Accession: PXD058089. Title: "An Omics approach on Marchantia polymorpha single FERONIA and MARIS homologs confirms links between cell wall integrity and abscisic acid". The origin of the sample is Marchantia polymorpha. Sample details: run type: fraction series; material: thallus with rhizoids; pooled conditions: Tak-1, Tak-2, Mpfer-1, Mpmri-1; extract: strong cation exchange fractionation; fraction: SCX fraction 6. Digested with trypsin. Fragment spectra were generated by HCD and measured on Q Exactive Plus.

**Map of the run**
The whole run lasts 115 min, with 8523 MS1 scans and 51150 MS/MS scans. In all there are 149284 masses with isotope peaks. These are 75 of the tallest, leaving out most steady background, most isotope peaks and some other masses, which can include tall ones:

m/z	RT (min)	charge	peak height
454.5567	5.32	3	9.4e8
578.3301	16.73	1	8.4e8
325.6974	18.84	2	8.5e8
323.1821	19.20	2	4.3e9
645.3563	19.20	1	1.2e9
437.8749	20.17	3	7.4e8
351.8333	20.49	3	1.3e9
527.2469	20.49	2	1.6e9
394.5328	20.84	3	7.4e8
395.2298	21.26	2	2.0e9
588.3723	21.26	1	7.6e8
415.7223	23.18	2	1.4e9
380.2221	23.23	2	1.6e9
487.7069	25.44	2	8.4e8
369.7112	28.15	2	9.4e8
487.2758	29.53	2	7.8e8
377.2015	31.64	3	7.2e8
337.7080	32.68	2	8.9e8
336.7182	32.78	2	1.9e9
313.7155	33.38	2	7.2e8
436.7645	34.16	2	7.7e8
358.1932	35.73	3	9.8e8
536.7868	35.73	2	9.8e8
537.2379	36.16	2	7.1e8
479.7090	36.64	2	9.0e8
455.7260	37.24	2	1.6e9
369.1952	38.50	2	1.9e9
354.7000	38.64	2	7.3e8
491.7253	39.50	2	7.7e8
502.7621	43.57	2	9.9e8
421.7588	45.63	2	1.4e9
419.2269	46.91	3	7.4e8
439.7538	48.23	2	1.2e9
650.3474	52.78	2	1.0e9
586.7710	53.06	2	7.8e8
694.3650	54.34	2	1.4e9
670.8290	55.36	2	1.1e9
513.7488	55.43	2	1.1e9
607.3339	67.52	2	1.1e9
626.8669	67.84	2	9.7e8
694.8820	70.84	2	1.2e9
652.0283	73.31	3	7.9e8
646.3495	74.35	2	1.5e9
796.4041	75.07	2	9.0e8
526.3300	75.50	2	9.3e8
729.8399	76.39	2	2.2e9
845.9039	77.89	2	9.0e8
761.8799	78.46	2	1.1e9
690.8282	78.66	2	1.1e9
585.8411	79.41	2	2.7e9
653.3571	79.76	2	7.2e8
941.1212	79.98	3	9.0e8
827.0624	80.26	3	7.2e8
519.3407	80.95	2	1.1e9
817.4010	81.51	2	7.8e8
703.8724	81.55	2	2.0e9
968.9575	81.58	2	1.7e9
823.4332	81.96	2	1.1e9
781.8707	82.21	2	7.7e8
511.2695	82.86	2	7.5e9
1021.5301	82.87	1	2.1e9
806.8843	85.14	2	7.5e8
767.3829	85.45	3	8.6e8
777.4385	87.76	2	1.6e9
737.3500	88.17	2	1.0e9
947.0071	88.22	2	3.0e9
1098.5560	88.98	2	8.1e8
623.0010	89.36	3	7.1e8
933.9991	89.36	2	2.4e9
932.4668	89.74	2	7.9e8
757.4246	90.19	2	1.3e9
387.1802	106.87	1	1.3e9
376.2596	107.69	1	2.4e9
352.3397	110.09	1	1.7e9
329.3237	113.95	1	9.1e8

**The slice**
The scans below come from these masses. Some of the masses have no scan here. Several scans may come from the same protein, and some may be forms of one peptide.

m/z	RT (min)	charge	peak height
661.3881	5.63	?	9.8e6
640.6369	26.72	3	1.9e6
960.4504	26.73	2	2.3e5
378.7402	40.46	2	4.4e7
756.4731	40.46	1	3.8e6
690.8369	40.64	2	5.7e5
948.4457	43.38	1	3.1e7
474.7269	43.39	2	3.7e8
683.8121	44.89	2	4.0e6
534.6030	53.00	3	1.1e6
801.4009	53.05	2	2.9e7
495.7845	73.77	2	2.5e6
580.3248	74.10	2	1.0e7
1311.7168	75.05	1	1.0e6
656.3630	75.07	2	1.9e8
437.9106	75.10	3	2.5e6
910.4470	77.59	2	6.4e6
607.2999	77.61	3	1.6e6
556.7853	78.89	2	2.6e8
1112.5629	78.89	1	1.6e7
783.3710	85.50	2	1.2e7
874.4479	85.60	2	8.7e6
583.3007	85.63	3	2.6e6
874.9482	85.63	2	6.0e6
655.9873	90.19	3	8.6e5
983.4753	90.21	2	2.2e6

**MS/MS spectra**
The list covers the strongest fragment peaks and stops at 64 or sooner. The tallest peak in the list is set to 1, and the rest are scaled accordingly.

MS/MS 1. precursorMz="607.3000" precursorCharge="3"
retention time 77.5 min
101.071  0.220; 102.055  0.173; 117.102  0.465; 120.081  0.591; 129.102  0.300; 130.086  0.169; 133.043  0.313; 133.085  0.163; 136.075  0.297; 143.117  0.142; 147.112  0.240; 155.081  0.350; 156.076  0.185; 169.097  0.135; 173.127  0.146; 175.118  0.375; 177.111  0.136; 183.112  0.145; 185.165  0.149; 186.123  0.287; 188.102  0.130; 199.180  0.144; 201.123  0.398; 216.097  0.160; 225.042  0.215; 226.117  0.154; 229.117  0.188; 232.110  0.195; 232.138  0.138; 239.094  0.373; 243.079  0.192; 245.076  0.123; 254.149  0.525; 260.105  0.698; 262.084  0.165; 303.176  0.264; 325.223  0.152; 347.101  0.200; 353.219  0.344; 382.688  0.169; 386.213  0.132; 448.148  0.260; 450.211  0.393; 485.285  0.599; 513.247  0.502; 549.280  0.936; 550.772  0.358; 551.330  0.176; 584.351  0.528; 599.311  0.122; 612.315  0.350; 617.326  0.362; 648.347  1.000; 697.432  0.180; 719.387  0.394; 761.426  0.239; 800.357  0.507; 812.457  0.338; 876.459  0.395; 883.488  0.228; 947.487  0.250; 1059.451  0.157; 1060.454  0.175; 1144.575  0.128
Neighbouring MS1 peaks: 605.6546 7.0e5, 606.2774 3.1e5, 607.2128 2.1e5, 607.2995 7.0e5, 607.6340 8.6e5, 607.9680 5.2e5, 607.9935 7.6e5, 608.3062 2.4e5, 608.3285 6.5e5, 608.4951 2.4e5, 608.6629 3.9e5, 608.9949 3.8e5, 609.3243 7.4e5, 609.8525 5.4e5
Putative peptide: VC[Carbamidomethyl]PGVVTC[Carbamidomethyl]ADIVVM[Oxidation]AGR, 99%
Source protein: peroxidase (AXG93_1847s1510, A0A176VIS0)
Fragment annotation:
y6	648.347
y5	549.280
b2	260.105
y6-CH4SO	584.351
internal PGV	254.149
b5	513.247
y8	876.459
y4	450.211
y1	175.118
b6	612.315
internal PGVV	353.219
y8-CH4SO	812.457
C(cam) immonium	133.043
y3	303.176
internal TC[Carbamidomethyl]AD	448.148
y9	947.487
y7	761.426
internal C[Carbamidomethyl]AD	347.101
a2	232.110
y7-CH4SO	697.432
b10 isotope	1060.454
b10	1059.451
y2	232.138
y4-CH4SO	386.213
y11-CH4SO	1144.575

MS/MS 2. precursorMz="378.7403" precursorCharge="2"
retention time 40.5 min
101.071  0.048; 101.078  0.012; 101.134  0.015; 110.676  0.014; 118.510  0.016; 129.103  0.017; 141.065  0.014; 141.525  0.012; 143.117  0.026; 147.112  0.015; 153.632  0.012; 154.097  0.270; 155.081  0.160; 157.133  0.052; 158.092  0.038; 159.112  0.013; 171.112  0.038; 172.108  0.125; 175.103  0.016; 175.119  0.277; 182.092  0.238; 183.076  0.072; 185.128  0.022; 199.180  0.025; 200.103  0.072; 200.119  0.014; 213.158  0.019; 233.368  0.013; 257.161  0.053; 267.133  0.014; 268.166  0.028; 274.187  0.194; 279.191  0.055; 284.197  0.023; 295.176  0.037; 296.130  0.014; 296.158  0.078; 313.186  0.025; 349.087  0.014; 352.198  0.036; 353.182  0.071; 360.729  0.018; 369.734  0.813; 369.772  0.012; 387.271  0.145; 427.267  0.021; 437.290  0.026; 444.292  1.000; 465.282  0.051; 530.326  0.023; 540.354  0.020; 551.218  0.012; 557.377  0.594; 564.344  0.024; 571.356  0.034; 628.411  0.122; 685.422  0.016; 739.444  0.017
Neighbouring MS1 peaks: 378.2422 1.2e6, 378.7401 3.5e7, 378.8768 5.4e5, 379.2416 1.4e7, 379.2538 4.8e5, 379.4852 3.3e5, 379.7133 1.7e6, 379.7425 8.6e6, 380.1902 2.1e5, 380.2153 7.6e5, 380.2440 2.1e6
Putative peptide: QALGLVR, 99%
Source protein: peroxidase (AXG93_1847s1510, A0A176VIS0)
Fragment annotation:
y4	444.292
prec-H2O++	369.734
y5	557.377
y1	175.119
b2-H2O	182.092
y2	274.187
y3	387.271
a2	172.108
y6	628.411
b3-NH3	296.158
b2-NH3	183.076
b2	200.103
b4-NH3	353.182
y5++	279.191
y2-NH3	257.161
internal AL-CO	157.133
b5-H2O	465.282
a1	101.071
internal LG	171.112
y1-NH3	158.092
b3-H2O	295.176
b4-H2O	352.198
internal LG-CO	143.117
b3	313.186
b6-H2O	564.344
internal LGL	284.197
internal AL	185.128
y4-NH3	427.267
y5-NH3	540.354
internal LV	213.158

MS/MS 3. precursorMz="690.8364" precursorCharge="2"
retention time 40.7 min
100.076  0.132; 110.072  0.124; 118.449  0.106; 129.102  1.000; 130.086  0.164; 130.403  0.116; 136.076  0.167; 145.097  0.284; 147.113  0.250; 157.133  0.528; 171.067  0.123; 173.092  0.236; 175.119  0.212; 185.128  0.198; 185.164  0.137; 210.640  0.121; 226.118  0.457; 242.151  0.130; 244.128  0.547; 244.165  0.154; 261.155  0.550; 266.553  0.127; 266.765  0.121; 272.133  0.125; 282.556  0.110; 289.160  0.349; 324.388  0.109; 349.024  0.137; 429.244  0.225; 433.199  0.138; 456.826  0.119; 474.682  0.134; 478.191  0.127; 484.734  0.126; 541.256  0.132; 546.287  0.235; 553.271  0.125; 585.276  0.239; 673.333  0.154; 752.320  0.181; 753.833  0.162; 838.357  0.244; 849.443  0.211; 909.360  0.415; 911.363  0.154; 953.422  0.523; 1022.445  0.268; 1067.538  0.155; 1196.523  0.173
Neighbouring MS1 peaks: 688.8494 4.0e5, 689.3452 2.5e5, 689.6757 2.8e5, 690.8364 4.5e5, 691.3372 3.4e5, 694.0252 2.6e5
Putative peptide: ALDKYEDLGDNK, 95%
Source protein: Uncharacterized protein (AXG93_473s1090, A0A176W2F2)
Fragment annotation:
y1-H2O	129.102
y2	261.155
y2-NH3	244.128
a2	157.133
y8	953.422
y1	147.113
y5	546.287
b2	185.128
y10	1196.523
Y immonium	136.076
y1-NH3	130.086
y4	433.199
y9++	541.256

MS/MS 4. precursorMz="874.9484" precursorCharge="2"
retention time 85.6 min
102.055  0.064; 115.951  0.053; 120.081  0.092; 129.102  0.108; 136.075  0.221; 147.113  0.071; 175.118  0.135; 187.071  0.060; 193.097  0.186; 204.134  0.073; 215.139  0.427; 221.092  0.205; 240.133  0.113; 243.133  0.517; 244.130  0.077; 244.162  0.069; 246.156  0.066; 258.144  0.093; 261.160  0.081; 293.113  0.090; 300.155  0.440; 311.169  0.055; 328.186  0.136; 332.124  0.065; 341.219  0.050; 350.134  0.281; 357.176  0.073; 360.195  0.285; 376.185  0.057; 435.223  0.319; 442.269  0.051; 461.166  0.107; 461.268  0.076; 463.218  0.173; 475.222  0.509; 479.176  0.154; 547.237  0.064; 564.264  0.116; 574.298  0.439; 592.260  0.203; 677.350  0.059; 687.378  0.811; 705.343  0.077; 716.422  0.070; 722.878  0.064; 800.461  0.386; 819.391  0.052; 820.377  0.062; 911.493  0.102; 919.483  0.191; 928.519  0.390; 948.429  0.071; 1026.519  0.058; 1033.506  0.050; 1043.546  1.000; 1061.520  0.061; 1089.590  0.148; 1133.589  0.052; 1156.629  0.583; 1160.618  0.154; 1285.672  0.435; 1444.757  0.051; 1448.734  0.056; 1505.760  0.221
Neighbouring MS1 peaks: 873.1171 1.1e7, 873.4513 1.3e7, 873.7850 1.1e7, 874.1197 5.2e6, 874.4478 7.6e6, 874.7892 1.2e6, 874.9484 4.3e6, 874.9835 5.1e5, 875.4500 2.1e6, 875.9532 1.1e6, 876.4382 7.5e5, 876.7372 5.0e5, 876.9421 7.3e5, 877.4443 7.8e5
Putative peptide: LEGYEIDQILVDNAR via the M+1 peak, 99%
Source protein: PABS domain-containing protein (AXG93_1847s1270, A0A176VIP8)
Fragment annotation:
y9	1043.546
y6	687.378
y10	1156.629
b2	243.133
y4	475.222
b3	300.155
y5	574.298
y11	1285.672
a2	215.139
y8	928.519
y7	800.461
a4	435.223
y3	360.195
internal EGY	350.134
Y immonium	136.075
y13	1505.760
internal GY	221.092
b5	592.260
internal GY-CO	193.097
b4	463.218
internal EGYE	479.176
internal LVD	328.186
y1	175.118
a5	564.264
y8-NH3	911.493
internal YE	293.113
b6	705.343
internal IDQ	357.176
b8	948.429
y2	246.156
internal EGY-H2O	332.124
E immonium	102.055
b7	820.377
b9	1061.520
internal EG	187.071
a6	677.350
y9-NH3	1026.519
y12	1448.734

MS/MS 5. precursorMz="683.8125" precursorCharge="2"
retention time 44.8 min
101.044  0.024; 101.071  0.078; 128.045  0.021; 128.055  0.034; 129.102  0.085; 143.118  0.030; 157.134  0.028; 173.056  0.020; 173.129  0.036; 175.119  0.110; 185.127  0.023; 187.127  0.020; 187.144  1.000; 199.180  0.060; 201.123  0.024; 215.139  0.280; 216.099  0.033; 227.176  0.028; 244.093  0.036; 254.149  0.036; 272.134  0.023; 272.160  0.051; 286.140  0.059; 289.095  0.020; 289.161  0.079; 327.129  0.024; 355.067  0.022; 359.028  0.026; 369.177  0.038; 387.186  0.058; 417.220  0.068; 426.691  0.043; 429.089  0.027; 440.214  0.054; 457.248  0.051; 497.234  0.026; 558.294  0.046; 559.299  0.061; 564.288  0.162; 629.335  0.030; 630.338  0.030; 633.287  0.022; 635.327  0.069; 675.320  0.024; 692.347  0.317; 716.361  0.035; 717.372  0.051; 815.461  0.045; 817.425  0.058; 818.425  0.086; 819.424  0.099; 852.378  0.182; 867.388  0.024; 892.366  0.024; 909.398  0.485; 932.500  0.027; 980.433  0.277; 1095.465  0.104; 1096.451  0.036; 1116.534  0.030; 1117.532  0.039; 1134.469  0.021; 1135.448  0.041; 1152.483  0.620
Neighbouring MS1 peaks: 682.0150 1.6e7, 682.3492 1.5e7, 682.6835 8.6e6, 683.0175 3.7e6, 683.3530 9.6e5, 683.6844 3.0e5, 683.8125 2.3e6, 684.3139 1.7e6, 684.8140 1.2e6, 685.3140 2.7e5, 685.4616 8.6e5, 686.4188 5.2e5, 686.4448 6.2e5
Putative peptide: TLGDAGC[Carbamidomethyl]GAFQNR, 99%
Source protein: peroxidase (AXG93_1847s1510, A0A176VIS0)
Fragment annotation:
a2	187.144
y11	1152.483
y8	909.398
y6	692.347
b2	215.139
y9	980.433
y7	852.378
y4	564.288
y1	175.119
y10	1095.465
y2	289.161
Q immonium	101.071
y5	635.327
y3	417.220
internal LGD	286.140
b4	387.186
b5-H2O	440.214
b3	272.160
y7++	426.691
y11-NH3	1135.448
b4-H2O	369.177
internal GDA	244.093
b3-H2O	254.149
b6-H2O	497.234
y6-NH3	675.320
y8-NH3	892.366
y2-NH3	272.134
y12++	633.287
y11-H2O	1134.469
internal AGC[Carbamidomethyl]	289.095
internal GD	173.056

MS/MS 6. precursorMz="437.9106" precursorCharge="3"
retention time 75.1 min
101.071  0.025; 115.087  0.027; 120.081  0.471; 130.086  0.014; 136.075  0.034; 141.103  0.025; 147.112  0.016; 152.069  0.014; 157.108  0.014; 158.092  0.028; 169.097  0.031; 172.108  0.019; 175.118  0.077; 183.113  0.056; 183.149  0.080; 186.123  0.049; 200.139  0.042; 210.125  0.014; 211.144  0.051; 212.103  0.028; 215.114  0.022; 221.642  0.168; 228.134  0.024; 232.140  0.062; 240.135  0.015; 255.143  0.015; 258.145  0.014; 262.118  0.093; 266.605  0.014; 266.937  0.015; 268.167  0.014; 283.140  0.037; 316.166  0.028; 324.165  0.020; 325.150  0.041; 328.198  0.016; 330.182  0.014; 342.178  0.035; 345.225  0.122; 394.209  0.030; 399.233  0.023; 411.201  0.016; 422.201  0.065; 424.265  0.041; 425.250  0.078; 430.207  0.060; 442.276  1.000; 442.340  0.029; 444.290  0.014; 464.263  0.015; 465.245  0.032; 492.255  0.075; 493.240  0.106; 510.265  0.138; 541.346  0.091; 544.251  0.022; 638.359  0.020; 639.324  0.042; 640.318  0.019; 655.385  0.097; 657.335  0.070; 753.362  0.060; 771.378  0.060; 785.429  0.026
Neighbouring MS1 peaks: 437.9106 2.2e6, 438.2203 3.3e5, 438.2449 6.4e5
Putative peptide: QVGGPAFNVPLGR, 99%
Source protein: peroxidase (AXG93_1847s1510, A0A176VIS0)
Fragment annotation:
y4	442.276
F immonium	120.081
y4++	221.642
b6	510.265
y3	345.225
b6-NH3	493.240
y6	655.385
internal FN	262.118
y5	541.346
internal PL-CO	183.149
y4-NH3	425.250
y1	175.118
b6-H2O	492.255
b7	657.335
b5-NH3	422.201
y2	232.140
internal PAFN	430.207
b8	771.378
b8-H2O	753.362
internal PL	211.144
b7-H2O	639.324
a2	200.139
b4-NH3	325.150
y4-H2O	424.265
internal GGPA	283.140
b4	342.178
internal PA	169.097
y1-NH3	158.092
internal PAF	316.166
internal GGP	212.103
y7-NH3	785.429
internal PA-CO	141.103
a1	101.071
b2	228.134
y2-NH3	215.114
y6-NH3	638.359
b4-H2O	324.165
y6++	328.198
b2-H2O	210.125
internal PLG	268.167
y1-H2O	157.108

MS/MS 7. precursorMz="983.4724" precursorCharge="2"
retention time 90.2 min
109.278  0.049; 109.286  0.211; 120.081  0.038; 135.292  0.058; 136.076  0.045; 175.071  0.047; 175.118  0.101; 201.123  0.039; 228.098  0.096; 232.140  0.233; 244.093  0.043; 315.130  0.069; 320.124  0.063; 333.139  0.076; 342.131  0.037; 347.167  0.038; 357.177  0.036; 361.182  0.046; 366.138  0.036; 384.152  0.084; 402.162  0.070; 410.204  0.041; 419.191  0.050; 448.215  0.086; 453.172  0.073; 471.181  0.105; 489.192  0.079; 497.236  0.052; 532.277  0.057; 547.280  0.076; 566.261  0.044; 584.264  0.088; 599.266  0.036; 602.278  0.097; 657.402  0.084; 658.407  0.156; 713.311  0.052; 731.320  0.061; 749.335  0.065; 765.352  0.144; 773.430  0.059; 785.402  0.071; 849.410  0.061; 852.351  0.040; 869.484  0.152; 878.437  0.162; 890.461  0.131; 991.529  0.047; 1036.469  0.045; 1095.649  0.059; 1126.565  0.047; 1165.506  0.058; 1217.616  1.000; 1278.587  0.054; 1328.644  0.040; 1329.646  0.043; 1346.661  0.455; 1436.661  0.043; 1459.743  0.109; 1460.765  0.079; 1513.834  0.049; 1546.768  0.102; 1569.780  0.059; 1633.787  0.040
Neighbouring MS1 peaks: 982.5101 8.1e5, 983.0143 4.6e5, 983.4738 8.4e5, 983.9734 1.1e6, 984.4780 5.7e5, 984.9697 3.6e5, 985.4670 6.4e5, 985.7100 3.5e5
Putative peptide: SSASSSIEPEIISMVTDGR, 99%
Source protein: peroxidase (AXG93_1847s1510, A0A176VIS0)
Fragment annotation:
y11	1217.616
y12	1346.661
y2	232.140
y8	878.437
y7	765.352
y13	1459.743
y14	1546.768
y1	175.118
b7-H2O	602.278
b3-H2O	228.098
y4	448.215
b6-H2O	489.192
b4	333.139
y5	547.280
b5-H2O	402.162
b4-H2O	315.130
b8	749.335
b8-H2O	731.320
b2	175.071
y9	991.529
y12-NH3	1329.646
y15	1633.787
y12-H2O	1328.644
internal SI	201.123
y3	347.167

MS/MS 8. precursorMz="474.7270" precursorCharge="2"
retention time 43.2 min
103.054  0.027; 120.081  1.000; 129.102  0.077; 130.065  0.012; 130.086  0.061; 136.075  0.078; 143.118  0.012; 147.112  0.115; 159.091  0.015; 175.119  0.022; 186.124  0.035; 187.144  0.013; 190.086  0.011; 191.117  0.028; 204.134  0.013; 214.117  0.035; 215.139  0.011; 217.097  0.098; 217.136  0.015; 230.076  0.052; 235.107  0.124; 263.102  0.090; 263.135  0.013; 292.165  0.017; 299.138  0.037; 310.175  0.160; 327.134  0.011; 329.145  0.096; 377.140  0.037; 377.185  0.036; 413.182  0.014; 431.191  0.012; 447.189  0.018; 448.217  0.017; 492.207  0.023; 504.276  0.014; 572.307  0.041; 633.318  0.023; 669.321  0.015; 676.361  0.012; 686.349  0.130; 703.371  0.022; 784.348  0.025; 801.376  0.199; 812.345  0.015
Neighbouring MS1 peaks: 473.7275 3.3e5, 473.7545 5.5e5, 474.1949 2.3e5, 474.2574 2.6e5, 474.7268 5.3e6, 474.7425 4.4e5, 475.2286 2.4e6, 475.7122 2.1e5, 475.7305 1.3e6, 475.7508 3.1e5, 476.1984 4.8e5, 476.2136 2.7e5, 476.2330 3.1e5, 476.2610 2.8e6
Putative peptide: FDNVYYK, 99%
Source protein: peroxidase (AXG93_1847s1510, A0A176VIS0)
Fragment annotation:
F immonium	120.081
y6	801.376
y2	310.175
y5	686.349
a2	235.107
y1	147.112
internal DNV	329.145
b2	263.102
Y immonium	136.075
y1-H2O	129.102
y1-NH3	130.086
internal DN	230.076
y4	572.307
b3	377.140
internal YY-CO	299.138
internal NV-CO	186.124
internal NV	214.117
y6-NH3	784.348
internal DNVY	492.207
y2-H2O	292.165
y5-NH3	669.321
internal YY	327.134

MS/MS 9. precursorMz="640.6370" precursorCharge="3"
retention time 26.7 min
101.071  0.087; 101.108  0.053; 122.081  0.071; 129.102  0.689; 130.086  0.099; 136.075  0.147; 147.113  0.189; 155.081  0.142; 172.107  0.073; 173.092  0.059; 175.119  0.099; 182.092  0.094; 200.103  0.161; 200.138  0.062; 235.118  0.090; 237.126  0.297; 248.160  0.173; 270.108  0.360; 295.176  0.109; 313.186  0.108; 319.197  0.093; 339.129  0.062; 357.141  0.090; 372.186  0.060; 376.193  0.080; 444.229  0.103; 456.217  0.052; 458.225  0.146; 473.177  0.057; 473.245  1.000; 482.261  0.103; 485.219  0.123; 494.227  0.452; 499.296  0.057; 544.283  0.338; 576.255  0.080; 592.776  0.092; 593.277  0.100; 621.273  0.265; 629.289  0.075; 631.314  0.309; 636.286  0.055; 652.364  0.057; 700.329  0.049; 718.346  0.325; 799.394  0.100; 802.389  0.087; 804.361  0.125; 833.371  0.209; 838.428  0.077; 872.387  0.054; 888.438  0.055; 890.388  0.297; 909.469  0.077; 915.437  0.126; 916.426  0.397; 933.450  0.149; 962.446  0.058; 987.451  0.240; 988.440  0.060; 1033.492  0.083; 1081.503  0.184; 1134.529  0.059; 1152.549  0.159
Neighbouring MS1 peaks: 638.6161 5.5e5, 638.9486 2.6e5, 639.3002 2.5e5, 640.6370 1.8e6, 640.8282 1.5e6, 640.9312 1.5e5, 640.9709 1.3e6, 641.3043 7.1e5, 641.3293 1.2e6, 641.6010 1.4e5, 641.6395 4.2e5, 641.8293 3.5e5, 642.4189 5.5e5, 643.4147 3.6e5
Putative peptide: QAIPHSQGNPGDSSAPSGGR, 99%
Source protein: Anaphase-promoting complex subunit 4 WD40 domain-containing protein (Mp_1g01360, A0AAF6AKA5)
Fragment annotation:
y5	473.245
y11++	494.227
b9-NH3	916.426
internal PGD	270.108
y6	544.283
y8	718.346
y7	631.314
y5++	237.126
y10	890.388
internal PHSQGN	621.273
y11	987.451
y9	833.371
b2	200.103
b9	933.450
b9-H2O++	458.225
internal PG	155.081
b9-H2O	915.437
y17++	804.361
y11-H2O++	485.219
b3-H2O	295.176
b3	313.186
b12-H2O++ isotope	593.277
y1	175.119
b2-H2O	182.092
b12-H2O++	592.776
internal PH	235.118
internal PGDS	357.141
a1	101.071
b8-NH3	802.389
y4	376.193
a2	172.107
b13-H2O++	636.286
y10-H2O	872.387
y5-NH3	456.217
y8-H2O	700.329
Likely co-fragmented peptide: KAGDAADAVYATK, charge 2, m/z 640.83; its peaks: y1 147.113, b2 200.138, y2 248.160, y3 319.197, b4 372.186, y4 482.261, b7 629.289, y6 652.364, b9 799.394, y8 838.428, y9 909.469, b11 1033.492, y12 1152.549

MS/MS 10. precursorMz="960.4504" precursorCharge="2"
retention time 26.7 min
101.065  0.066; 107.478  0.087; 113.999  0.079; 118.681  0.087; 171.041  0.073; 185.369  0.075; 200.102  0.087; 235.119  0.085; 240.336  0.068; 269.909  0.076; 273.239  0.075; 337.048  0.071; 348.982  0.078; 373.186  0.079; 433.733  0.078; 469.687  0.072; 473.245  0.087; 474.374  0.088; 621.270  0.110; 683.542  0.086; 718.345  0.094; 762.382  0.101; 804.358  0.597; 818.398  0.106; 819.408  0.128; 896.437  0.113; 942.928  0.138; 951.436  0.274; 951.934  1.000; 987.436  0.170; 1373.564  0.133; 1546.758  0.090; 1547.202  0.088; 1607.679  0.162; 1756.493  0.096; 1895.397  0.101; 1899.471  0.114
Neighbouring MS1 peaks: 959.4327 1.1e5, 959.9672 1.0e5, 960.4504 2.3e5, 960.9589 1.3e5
The same neutral mass as scan 9, in a different charge state and at about the same time. Shared peaks include that scan's b2, y5, y8, y11 and y17++.
Putative peptide: QAIPHSQGNPGDSSAPSGGR, 90%
Source protein: Anaphase-promoting complex subunit 4 WD40 domain-containing protein (Mp_1g01360, A0AAF6AKA5)
Fragment annotation:
prec-NH3++	951.934
y17++	804.358
prec-H2O++	951.436
y11	987.436
b8	819.408
internal PHSQGN	621.270
b7	762.382
y8	718.345
y5	473.245
b2	200.102
internal PH	235.119

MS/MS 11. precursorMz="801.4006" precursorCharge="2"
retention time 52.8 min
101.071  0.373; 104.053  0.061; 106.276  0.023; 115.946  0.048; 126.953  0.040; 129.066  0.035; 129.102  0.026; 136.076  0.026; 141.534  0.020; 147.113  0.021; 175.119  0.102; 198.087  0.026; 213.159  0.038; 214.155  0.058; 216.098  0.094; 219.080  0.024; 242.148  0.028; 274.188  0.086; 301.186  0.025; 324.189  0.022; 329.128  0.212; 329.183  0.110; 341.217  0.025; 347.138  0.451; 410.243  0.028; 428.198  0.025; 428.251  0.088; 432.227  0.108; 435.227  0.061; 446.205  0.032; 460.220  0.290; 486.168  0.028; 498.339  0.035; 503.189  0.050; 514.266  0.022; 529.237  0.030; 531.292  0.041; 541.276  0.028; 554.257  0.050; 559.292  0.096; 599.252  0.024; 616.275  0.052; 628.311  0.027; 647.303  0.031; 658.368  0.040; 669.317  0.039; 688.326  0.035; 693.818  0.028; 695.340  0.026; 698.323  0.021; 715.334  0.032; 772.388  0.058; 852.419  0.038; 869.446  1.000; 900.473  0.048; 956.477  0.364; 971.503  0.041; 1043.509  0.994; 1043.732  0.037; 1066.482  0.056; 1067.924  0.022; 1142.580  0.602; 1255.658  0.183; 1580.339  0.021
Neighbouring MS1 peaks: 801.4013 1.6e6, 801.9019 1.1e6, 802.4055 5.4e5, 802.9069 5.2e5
Putative peptide: MSQIVSSPPNTGEVR, 99%
Source protein: peroxidase (AXG93_1847s1510, A0A176VIS0)
Fragment annotation:
y8	869.446
y10	1043.509
y11	1142.580
b3	347.138
Q immonium	101.071
y9	956.477
b4	460.220
b3-H2O	329.128
y12	1255.658
internal SQI	329.183
a4	432.227
y1	175.119
b5	559.292
internal SQ	216.098
internal SQIV	428.251
y2	274.188
M immonium	104.053
y8++	435.227
y7	772.388
internal QI-CO	214.155
a5	531.292
y8-NH3	852.419
internal IV	213.159
internal QI	242.148
b5-H2O	541.276
b6-H2O	628.311
internal SQ-H2O	198.087
internal QIV	341.217
b2	219.080

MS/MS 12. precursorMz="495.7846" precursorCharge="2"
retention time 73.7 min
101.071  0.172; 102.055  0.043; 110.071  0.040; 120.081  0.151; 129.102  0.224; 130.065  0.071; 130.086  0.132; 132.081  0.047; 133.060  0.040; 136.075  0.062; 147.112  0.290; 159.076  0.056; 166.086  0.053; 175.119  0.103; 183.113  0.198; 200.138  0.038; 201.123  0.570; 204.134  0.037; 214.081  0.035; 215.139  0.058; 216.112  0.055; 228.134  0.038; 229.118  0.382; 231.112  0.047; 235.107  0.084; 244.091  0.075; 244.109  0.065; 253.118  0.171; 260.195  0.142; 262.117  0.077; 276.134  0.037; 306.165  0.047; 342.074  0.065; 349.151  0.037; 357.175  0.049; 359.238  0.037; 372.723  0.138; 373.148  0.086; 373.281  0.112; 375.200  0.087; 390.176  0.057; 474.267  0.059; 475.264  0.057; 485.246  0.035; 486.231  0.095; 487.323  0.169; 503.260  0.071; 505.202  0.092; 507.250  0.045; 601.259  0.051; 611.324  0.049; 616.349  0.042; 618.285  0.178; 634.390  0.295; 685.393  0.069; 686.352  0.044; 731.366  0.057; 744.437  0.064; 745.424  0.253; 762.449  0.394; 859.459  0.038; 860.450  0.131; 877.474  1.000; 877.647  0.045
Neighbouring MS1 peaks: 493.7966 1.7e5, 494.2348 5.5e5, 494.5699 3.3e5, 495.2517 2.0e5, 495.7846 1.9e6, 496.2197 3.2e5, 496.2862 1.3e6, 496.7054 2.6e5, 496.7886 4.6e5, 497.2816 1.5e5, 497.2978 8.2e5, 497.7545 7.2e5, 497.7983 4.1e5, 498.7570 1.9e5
Putative peptide: IDQFNLLK, 99%
Source protein: NAD(P)H-quinone oxidoreductase subunit 4L, chloroplastic (ndhE, P06260)
Fragment annotation:
y7	877.474
a2	201.123
y6	762.449
b2	229.118
y5	634.390
y1	147.112
y6-NH3	745.424
y1-H2O	129.102
b5	618.285
Q immonium	101.071
y4	487.323
F immonium	120.081
y2	260.195
y1-NH3	130.086
y7-NH3	860.450
y3	373.281
b4-H2O	486.231
internal DQFN	505.202
internal FNL	375.200
internal FN	262.117
internal DQ	244.091
internal QFNL	503.260
b6	731.366
internal QFN	390.176
b5-NH3	601.259
b3	357.175
internal NL-CO	200.138
y7-H2O	859.459
internal NL	228.134
internal QF	276.134

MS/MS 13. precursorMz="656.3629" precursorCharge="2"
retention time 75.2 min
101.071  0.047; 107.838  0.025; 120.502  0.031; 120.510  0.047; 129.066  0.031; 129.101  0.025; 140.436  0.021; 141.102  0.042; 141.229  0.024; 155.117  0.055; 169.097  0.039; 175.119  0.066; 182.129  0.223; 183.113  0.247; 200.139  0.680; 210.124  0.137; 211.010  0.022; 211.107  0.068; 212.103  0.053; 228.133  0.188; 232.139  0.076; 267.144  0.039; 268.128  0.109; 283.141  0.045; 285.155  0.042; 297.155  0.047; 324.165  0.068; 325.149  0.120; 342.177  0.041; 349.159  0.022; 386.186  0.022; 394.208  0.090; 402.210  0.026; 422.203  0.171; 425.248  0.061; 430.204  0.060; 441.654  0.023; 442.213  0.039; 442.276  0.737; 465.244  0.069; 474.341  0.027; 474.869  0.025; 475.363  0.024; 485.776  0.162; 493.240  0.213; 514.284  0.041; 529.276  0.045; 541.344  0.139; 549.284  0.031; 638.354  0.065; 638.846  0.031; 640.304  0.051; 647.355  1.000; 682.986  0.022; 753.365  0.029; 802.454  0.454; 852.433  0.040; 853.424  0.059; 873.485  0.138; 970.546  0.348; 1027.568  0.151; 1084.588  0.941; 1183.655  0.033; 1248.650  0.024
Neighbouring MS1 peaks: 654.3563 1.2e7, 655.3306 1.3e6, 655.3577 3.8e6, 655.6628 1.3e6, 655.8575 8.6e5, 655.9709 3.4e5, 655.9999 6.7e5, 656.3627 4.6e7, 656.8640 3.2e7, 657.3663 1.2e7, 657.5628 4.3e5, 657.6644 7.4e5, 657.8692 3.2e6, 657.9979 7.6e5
Same neutral mass as scan 6, in a different charge state and at about the same time. Recurring here: scan 6's b2, b4, y1, y2, y4 and y5.
Putative peptide: QVGGPAFNVPLGR, 99%
Source protein: peroxidase (AXG93_1847s1510, A0A176VIS0)
Fragment annotation:
prec-H2O++	647.355
y11	1084.588
y4	442.276
a2	200.139
y7	802.454
y9	970.546
b6-NH3	493.240
b2	228.133
b5-NH3	422.203
y9++	485.776
y10	1027.568
y5	541.344
y8	873.485
b2-H2O	210.124
b4-NH3	325.149
b3-NH3	268.128
y2	232.139
b4-H2O	324.165
b2-NH3	211.107
y1	175.119
y6-NH3	638.354
y4-NH3	425.248
internal PAFN	430.204
b9-NH3	853.424
internal GGP	212.103
b7-NH3	640.304
a1	101.071
internal PAFNV	529.276
internal GGPA	283.141
internal PA-CO	141.102
b3	285.155
y10++	514.284
b4	342.177
b9-H2O	852.433
b3-H2O	267.144
internal PA	169.097
y12	1183.655
b8-H2O	753.365

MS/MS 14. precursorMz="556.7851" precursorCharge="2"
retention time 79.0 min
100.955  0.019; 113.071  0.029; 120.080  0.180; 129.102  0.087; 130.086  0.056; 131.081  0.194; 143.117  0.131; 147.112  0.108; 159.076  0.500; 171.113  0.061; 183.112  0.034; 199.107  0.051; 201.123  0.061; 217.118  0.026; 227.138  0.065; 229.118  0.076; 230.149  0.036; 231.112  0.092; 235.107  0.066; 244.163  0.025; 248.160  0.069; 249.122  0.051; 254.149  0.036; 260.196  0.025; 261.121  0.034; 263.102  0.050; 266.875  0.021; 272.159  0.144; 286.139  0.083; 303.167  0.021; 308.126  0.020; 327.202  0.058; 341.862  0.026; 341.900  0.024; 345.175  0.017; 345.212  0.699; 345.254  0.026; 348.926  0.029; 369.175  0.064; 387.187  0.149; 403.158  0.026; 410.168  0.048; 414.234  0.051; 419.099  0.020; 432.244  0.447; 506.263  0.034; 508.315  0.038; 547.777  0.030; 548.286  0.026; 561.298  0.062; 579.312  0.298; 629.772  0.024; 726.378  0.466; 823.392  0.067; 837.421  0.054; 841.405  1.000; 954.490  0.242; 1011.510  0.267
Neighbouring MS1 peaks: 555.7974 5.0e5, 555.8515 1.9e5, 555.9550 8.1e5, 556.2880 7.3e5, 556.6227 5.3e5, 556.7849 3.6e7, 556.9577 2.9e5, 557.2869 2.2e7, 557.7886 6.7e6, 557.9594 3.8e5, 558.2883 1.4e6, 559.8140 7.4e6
Putative peptide: TGLDFFSPTK, 99%
Source protein: peroxidase (AXG93_1847s1510, A0A176VIS0)
Fragment annotation:
y7	841.405
y3	345.212
b2	159.076
y6	726.378
y4	432.244
y5	579.312
y9	1011.510
y8	954.490
a2	131.081
F immonium	120.080
b4	387.187
b3	272.159
internal GL-CO	143.117
y1	147.112
y1-H2O	129.102
internal GLD	286.139
internal LD	229.118
y2	248.160
y7-H2O	823.392
internal FS	235.107
b4-H2O	369.175
y5-H2O	561.298
internal LD-CO	201.123
internal GL	171.113
y3-H2O	327.202
y1-NH3	130.086
y4-H2O	414.234
internal PT	199.107
internal DF	263.102
internal DFF	410.168
y2-H2O	230.149
b3-H2O	254.149
y9++	506.263
prec-H2O++	547.777
a3	244.163

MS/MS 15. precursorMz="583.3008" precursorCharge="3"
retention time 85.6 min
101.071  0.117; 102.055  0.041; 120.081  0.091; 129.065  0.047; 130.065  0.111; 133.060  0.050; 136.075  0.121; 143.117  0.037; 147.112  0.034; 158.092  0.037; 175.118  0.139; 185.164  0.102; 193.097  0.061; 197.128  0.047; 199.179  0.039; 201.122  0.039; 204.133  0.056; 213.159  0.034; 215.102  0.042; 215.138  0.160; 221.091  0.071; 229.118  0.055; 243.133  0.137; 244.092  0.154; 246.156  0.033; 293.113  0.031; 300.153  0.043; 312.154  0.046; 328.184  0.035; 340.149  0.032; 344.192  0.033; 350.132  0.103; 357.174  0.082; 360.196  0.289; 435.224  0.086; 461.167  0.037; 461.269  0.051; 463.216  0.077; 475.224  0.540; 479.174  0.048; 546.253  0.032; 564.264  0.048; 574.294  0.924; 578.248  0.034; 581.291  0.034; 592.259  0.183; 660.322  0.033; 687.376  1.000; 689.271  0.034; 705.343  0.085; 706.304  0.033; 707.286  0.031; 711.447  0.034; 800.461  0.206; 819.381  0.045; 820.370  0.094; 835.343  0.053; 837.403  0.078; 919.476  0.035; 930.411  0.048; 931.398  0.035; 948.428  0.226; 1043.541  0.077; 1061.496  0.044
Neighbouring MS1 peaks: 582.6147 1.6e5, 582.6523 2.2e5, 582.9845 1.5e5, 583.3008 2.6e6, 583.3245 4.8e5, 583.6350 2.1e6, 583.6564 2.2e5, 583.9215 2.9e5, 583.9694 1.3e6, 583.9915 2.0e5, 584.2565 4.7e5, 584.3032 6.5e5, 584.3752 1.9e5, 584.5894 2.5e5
Putative peptide: LEGYEIDQILVDNAR, 99%
Source protein: PABS domain-containing protein (AXG93_1847s1270, A0A176VIP8)
Fragment annotation:
y6	687.376
y5	574.294
y4	475.224
y3	360.196
b8	948.428
y7	800.461
b5	592.259
a2	215.138
internal DQ	244.092
y1	175.118
b2	243.133
Y immonium	136.075
Q immonium	101.071
internal EGY	350.132
internal LV-CO	185.164
b7	820.370
a4	435.224
b6	705.343
internal IDQ	357.174
b4	463.216
y9	1043.541
internal GY	221.091
internal GY-CO	193.097
internal ID	229.118
a5	564.264
b8-H2O	930.411
internal EGYE	479.174
b3	300.153
internal VD	215.102
E immonium	102.055
internal ID-CO	201.122
y1-NH3	158.092
b8-NH3	931.398
internal LVD	328.184
internal LV	213.159
y2	246.156
y6++	344.192
internal YE	293.113

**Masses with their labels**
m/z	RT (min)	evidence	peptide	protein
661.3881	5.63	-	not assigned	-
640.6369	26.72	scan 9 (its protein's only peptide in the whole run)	QAIPHSQGNPGDSSAPSGGR	Anaphase-promoting complex subunit 4 WD40 domain-containing protein (A0AAF6AKA5) (rests on one peptide)
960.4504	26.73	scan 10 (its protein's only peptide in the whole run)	QAIPHSQGNPGDSSAPSGGR	Anaphase-promoting complex subunit 4 WD40 domain-containing protein (A0AAF6AKA5) (rests on one peptide)
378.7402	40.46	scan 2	QALGLVR	peroxidase (A0A176VIS0)
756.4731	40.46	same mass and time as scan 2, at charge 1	QALGLVR	peroxidase (A0A176VIS0)
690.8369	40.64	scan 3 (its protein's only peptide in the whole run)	ALDKYEDLGDNK	Uncharacterized protein (A0A176W2F2) (rests on one peptide)
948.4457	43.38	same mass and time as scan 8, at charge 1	FDNVYYK	peroxidase (A0A176VIS0)
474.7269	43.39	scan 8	FDNVYYK	peroxidase (A0A176VIS0)
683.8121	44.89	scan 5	TLGDAGC[Carbamidomethyl]GAFQNR	peroxidase (A0A176VIS0)
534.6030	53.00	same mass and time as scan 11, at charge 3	MSQIVSSPPNTGEVR	peroxidase (A0A176VIS0)
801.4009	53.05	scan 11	MSQIVSSPPNTGEVR	peroxidase (A0A176VIS0)
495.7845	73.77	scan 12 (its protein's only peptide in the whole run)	IDQFNLLK	ndhE (rests on one peptide)
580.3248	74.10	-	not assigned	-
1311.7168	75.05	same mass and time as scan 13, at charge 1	QVGGPAFNVPLGR	peroxidase (A0A176VIS0)
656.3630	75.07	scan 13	QVGGPAFNVPLGR	peroxidase (A0A176VIS0)
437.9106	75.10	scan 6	QVGGPAFNVPLGR	peroxidase (A0A176VIS0)
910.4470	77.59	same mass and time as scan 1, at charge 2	VC[Carbamidomethyl]PGVVTC[Carbamidomethyl]ADIVVM[Oxidation]AGR	peroxidase (A0A176VIS0)
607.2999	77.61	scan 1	VC[Carbamidomethyl]PGVVTC[Carbamidomethyl]ADIVVM[Oxidation]AGR	peroxidase (A0A176VIS0)
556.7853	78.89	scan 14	TGLDFFSPTK	peroxidase (A0A176VIS0)
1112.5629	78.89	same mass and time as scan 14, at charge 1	TGLDFFSPTK	peroxidase (A0A176VIS0)
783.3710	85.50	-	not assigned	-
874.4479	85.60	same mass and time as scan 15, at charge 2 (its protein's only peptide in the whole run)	LEGYEIDQILVDNAR	PABS domain-containing protein (A0A176VIP8) (rests on one peptide)
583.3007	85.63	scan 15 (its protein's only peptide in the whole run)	LEGYEIDQILVDNAR	PABS domain-containing protein (A0A176VIP8) (rests on one peptide)
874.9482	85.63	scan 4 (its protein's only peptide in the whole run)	LEGYEIDQILVDNAR via the M+1 peak	PABS domain-containing protein (A0A176VIP8) (rests on one peptide)
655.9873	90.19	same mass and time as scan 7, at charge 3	SSASSSIEPEIISMVTDGR	peroxidase (A0A176VIS0)
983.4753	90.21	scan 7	SSASSSIEPEIISMVTDGR	peroxidase (A0A176VIS0)

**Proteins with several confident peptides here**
- Scans 1, 2, 5, 6, 7, 8, 11, 13 and 14: 8 peptides of peroxidase (AXG93_1847s1510, A0A176VIS0). These scans cover residues 253-269, 274-286, 331-343, 373-389, 409-415, 435-449 and 460-478 of its 481 residues.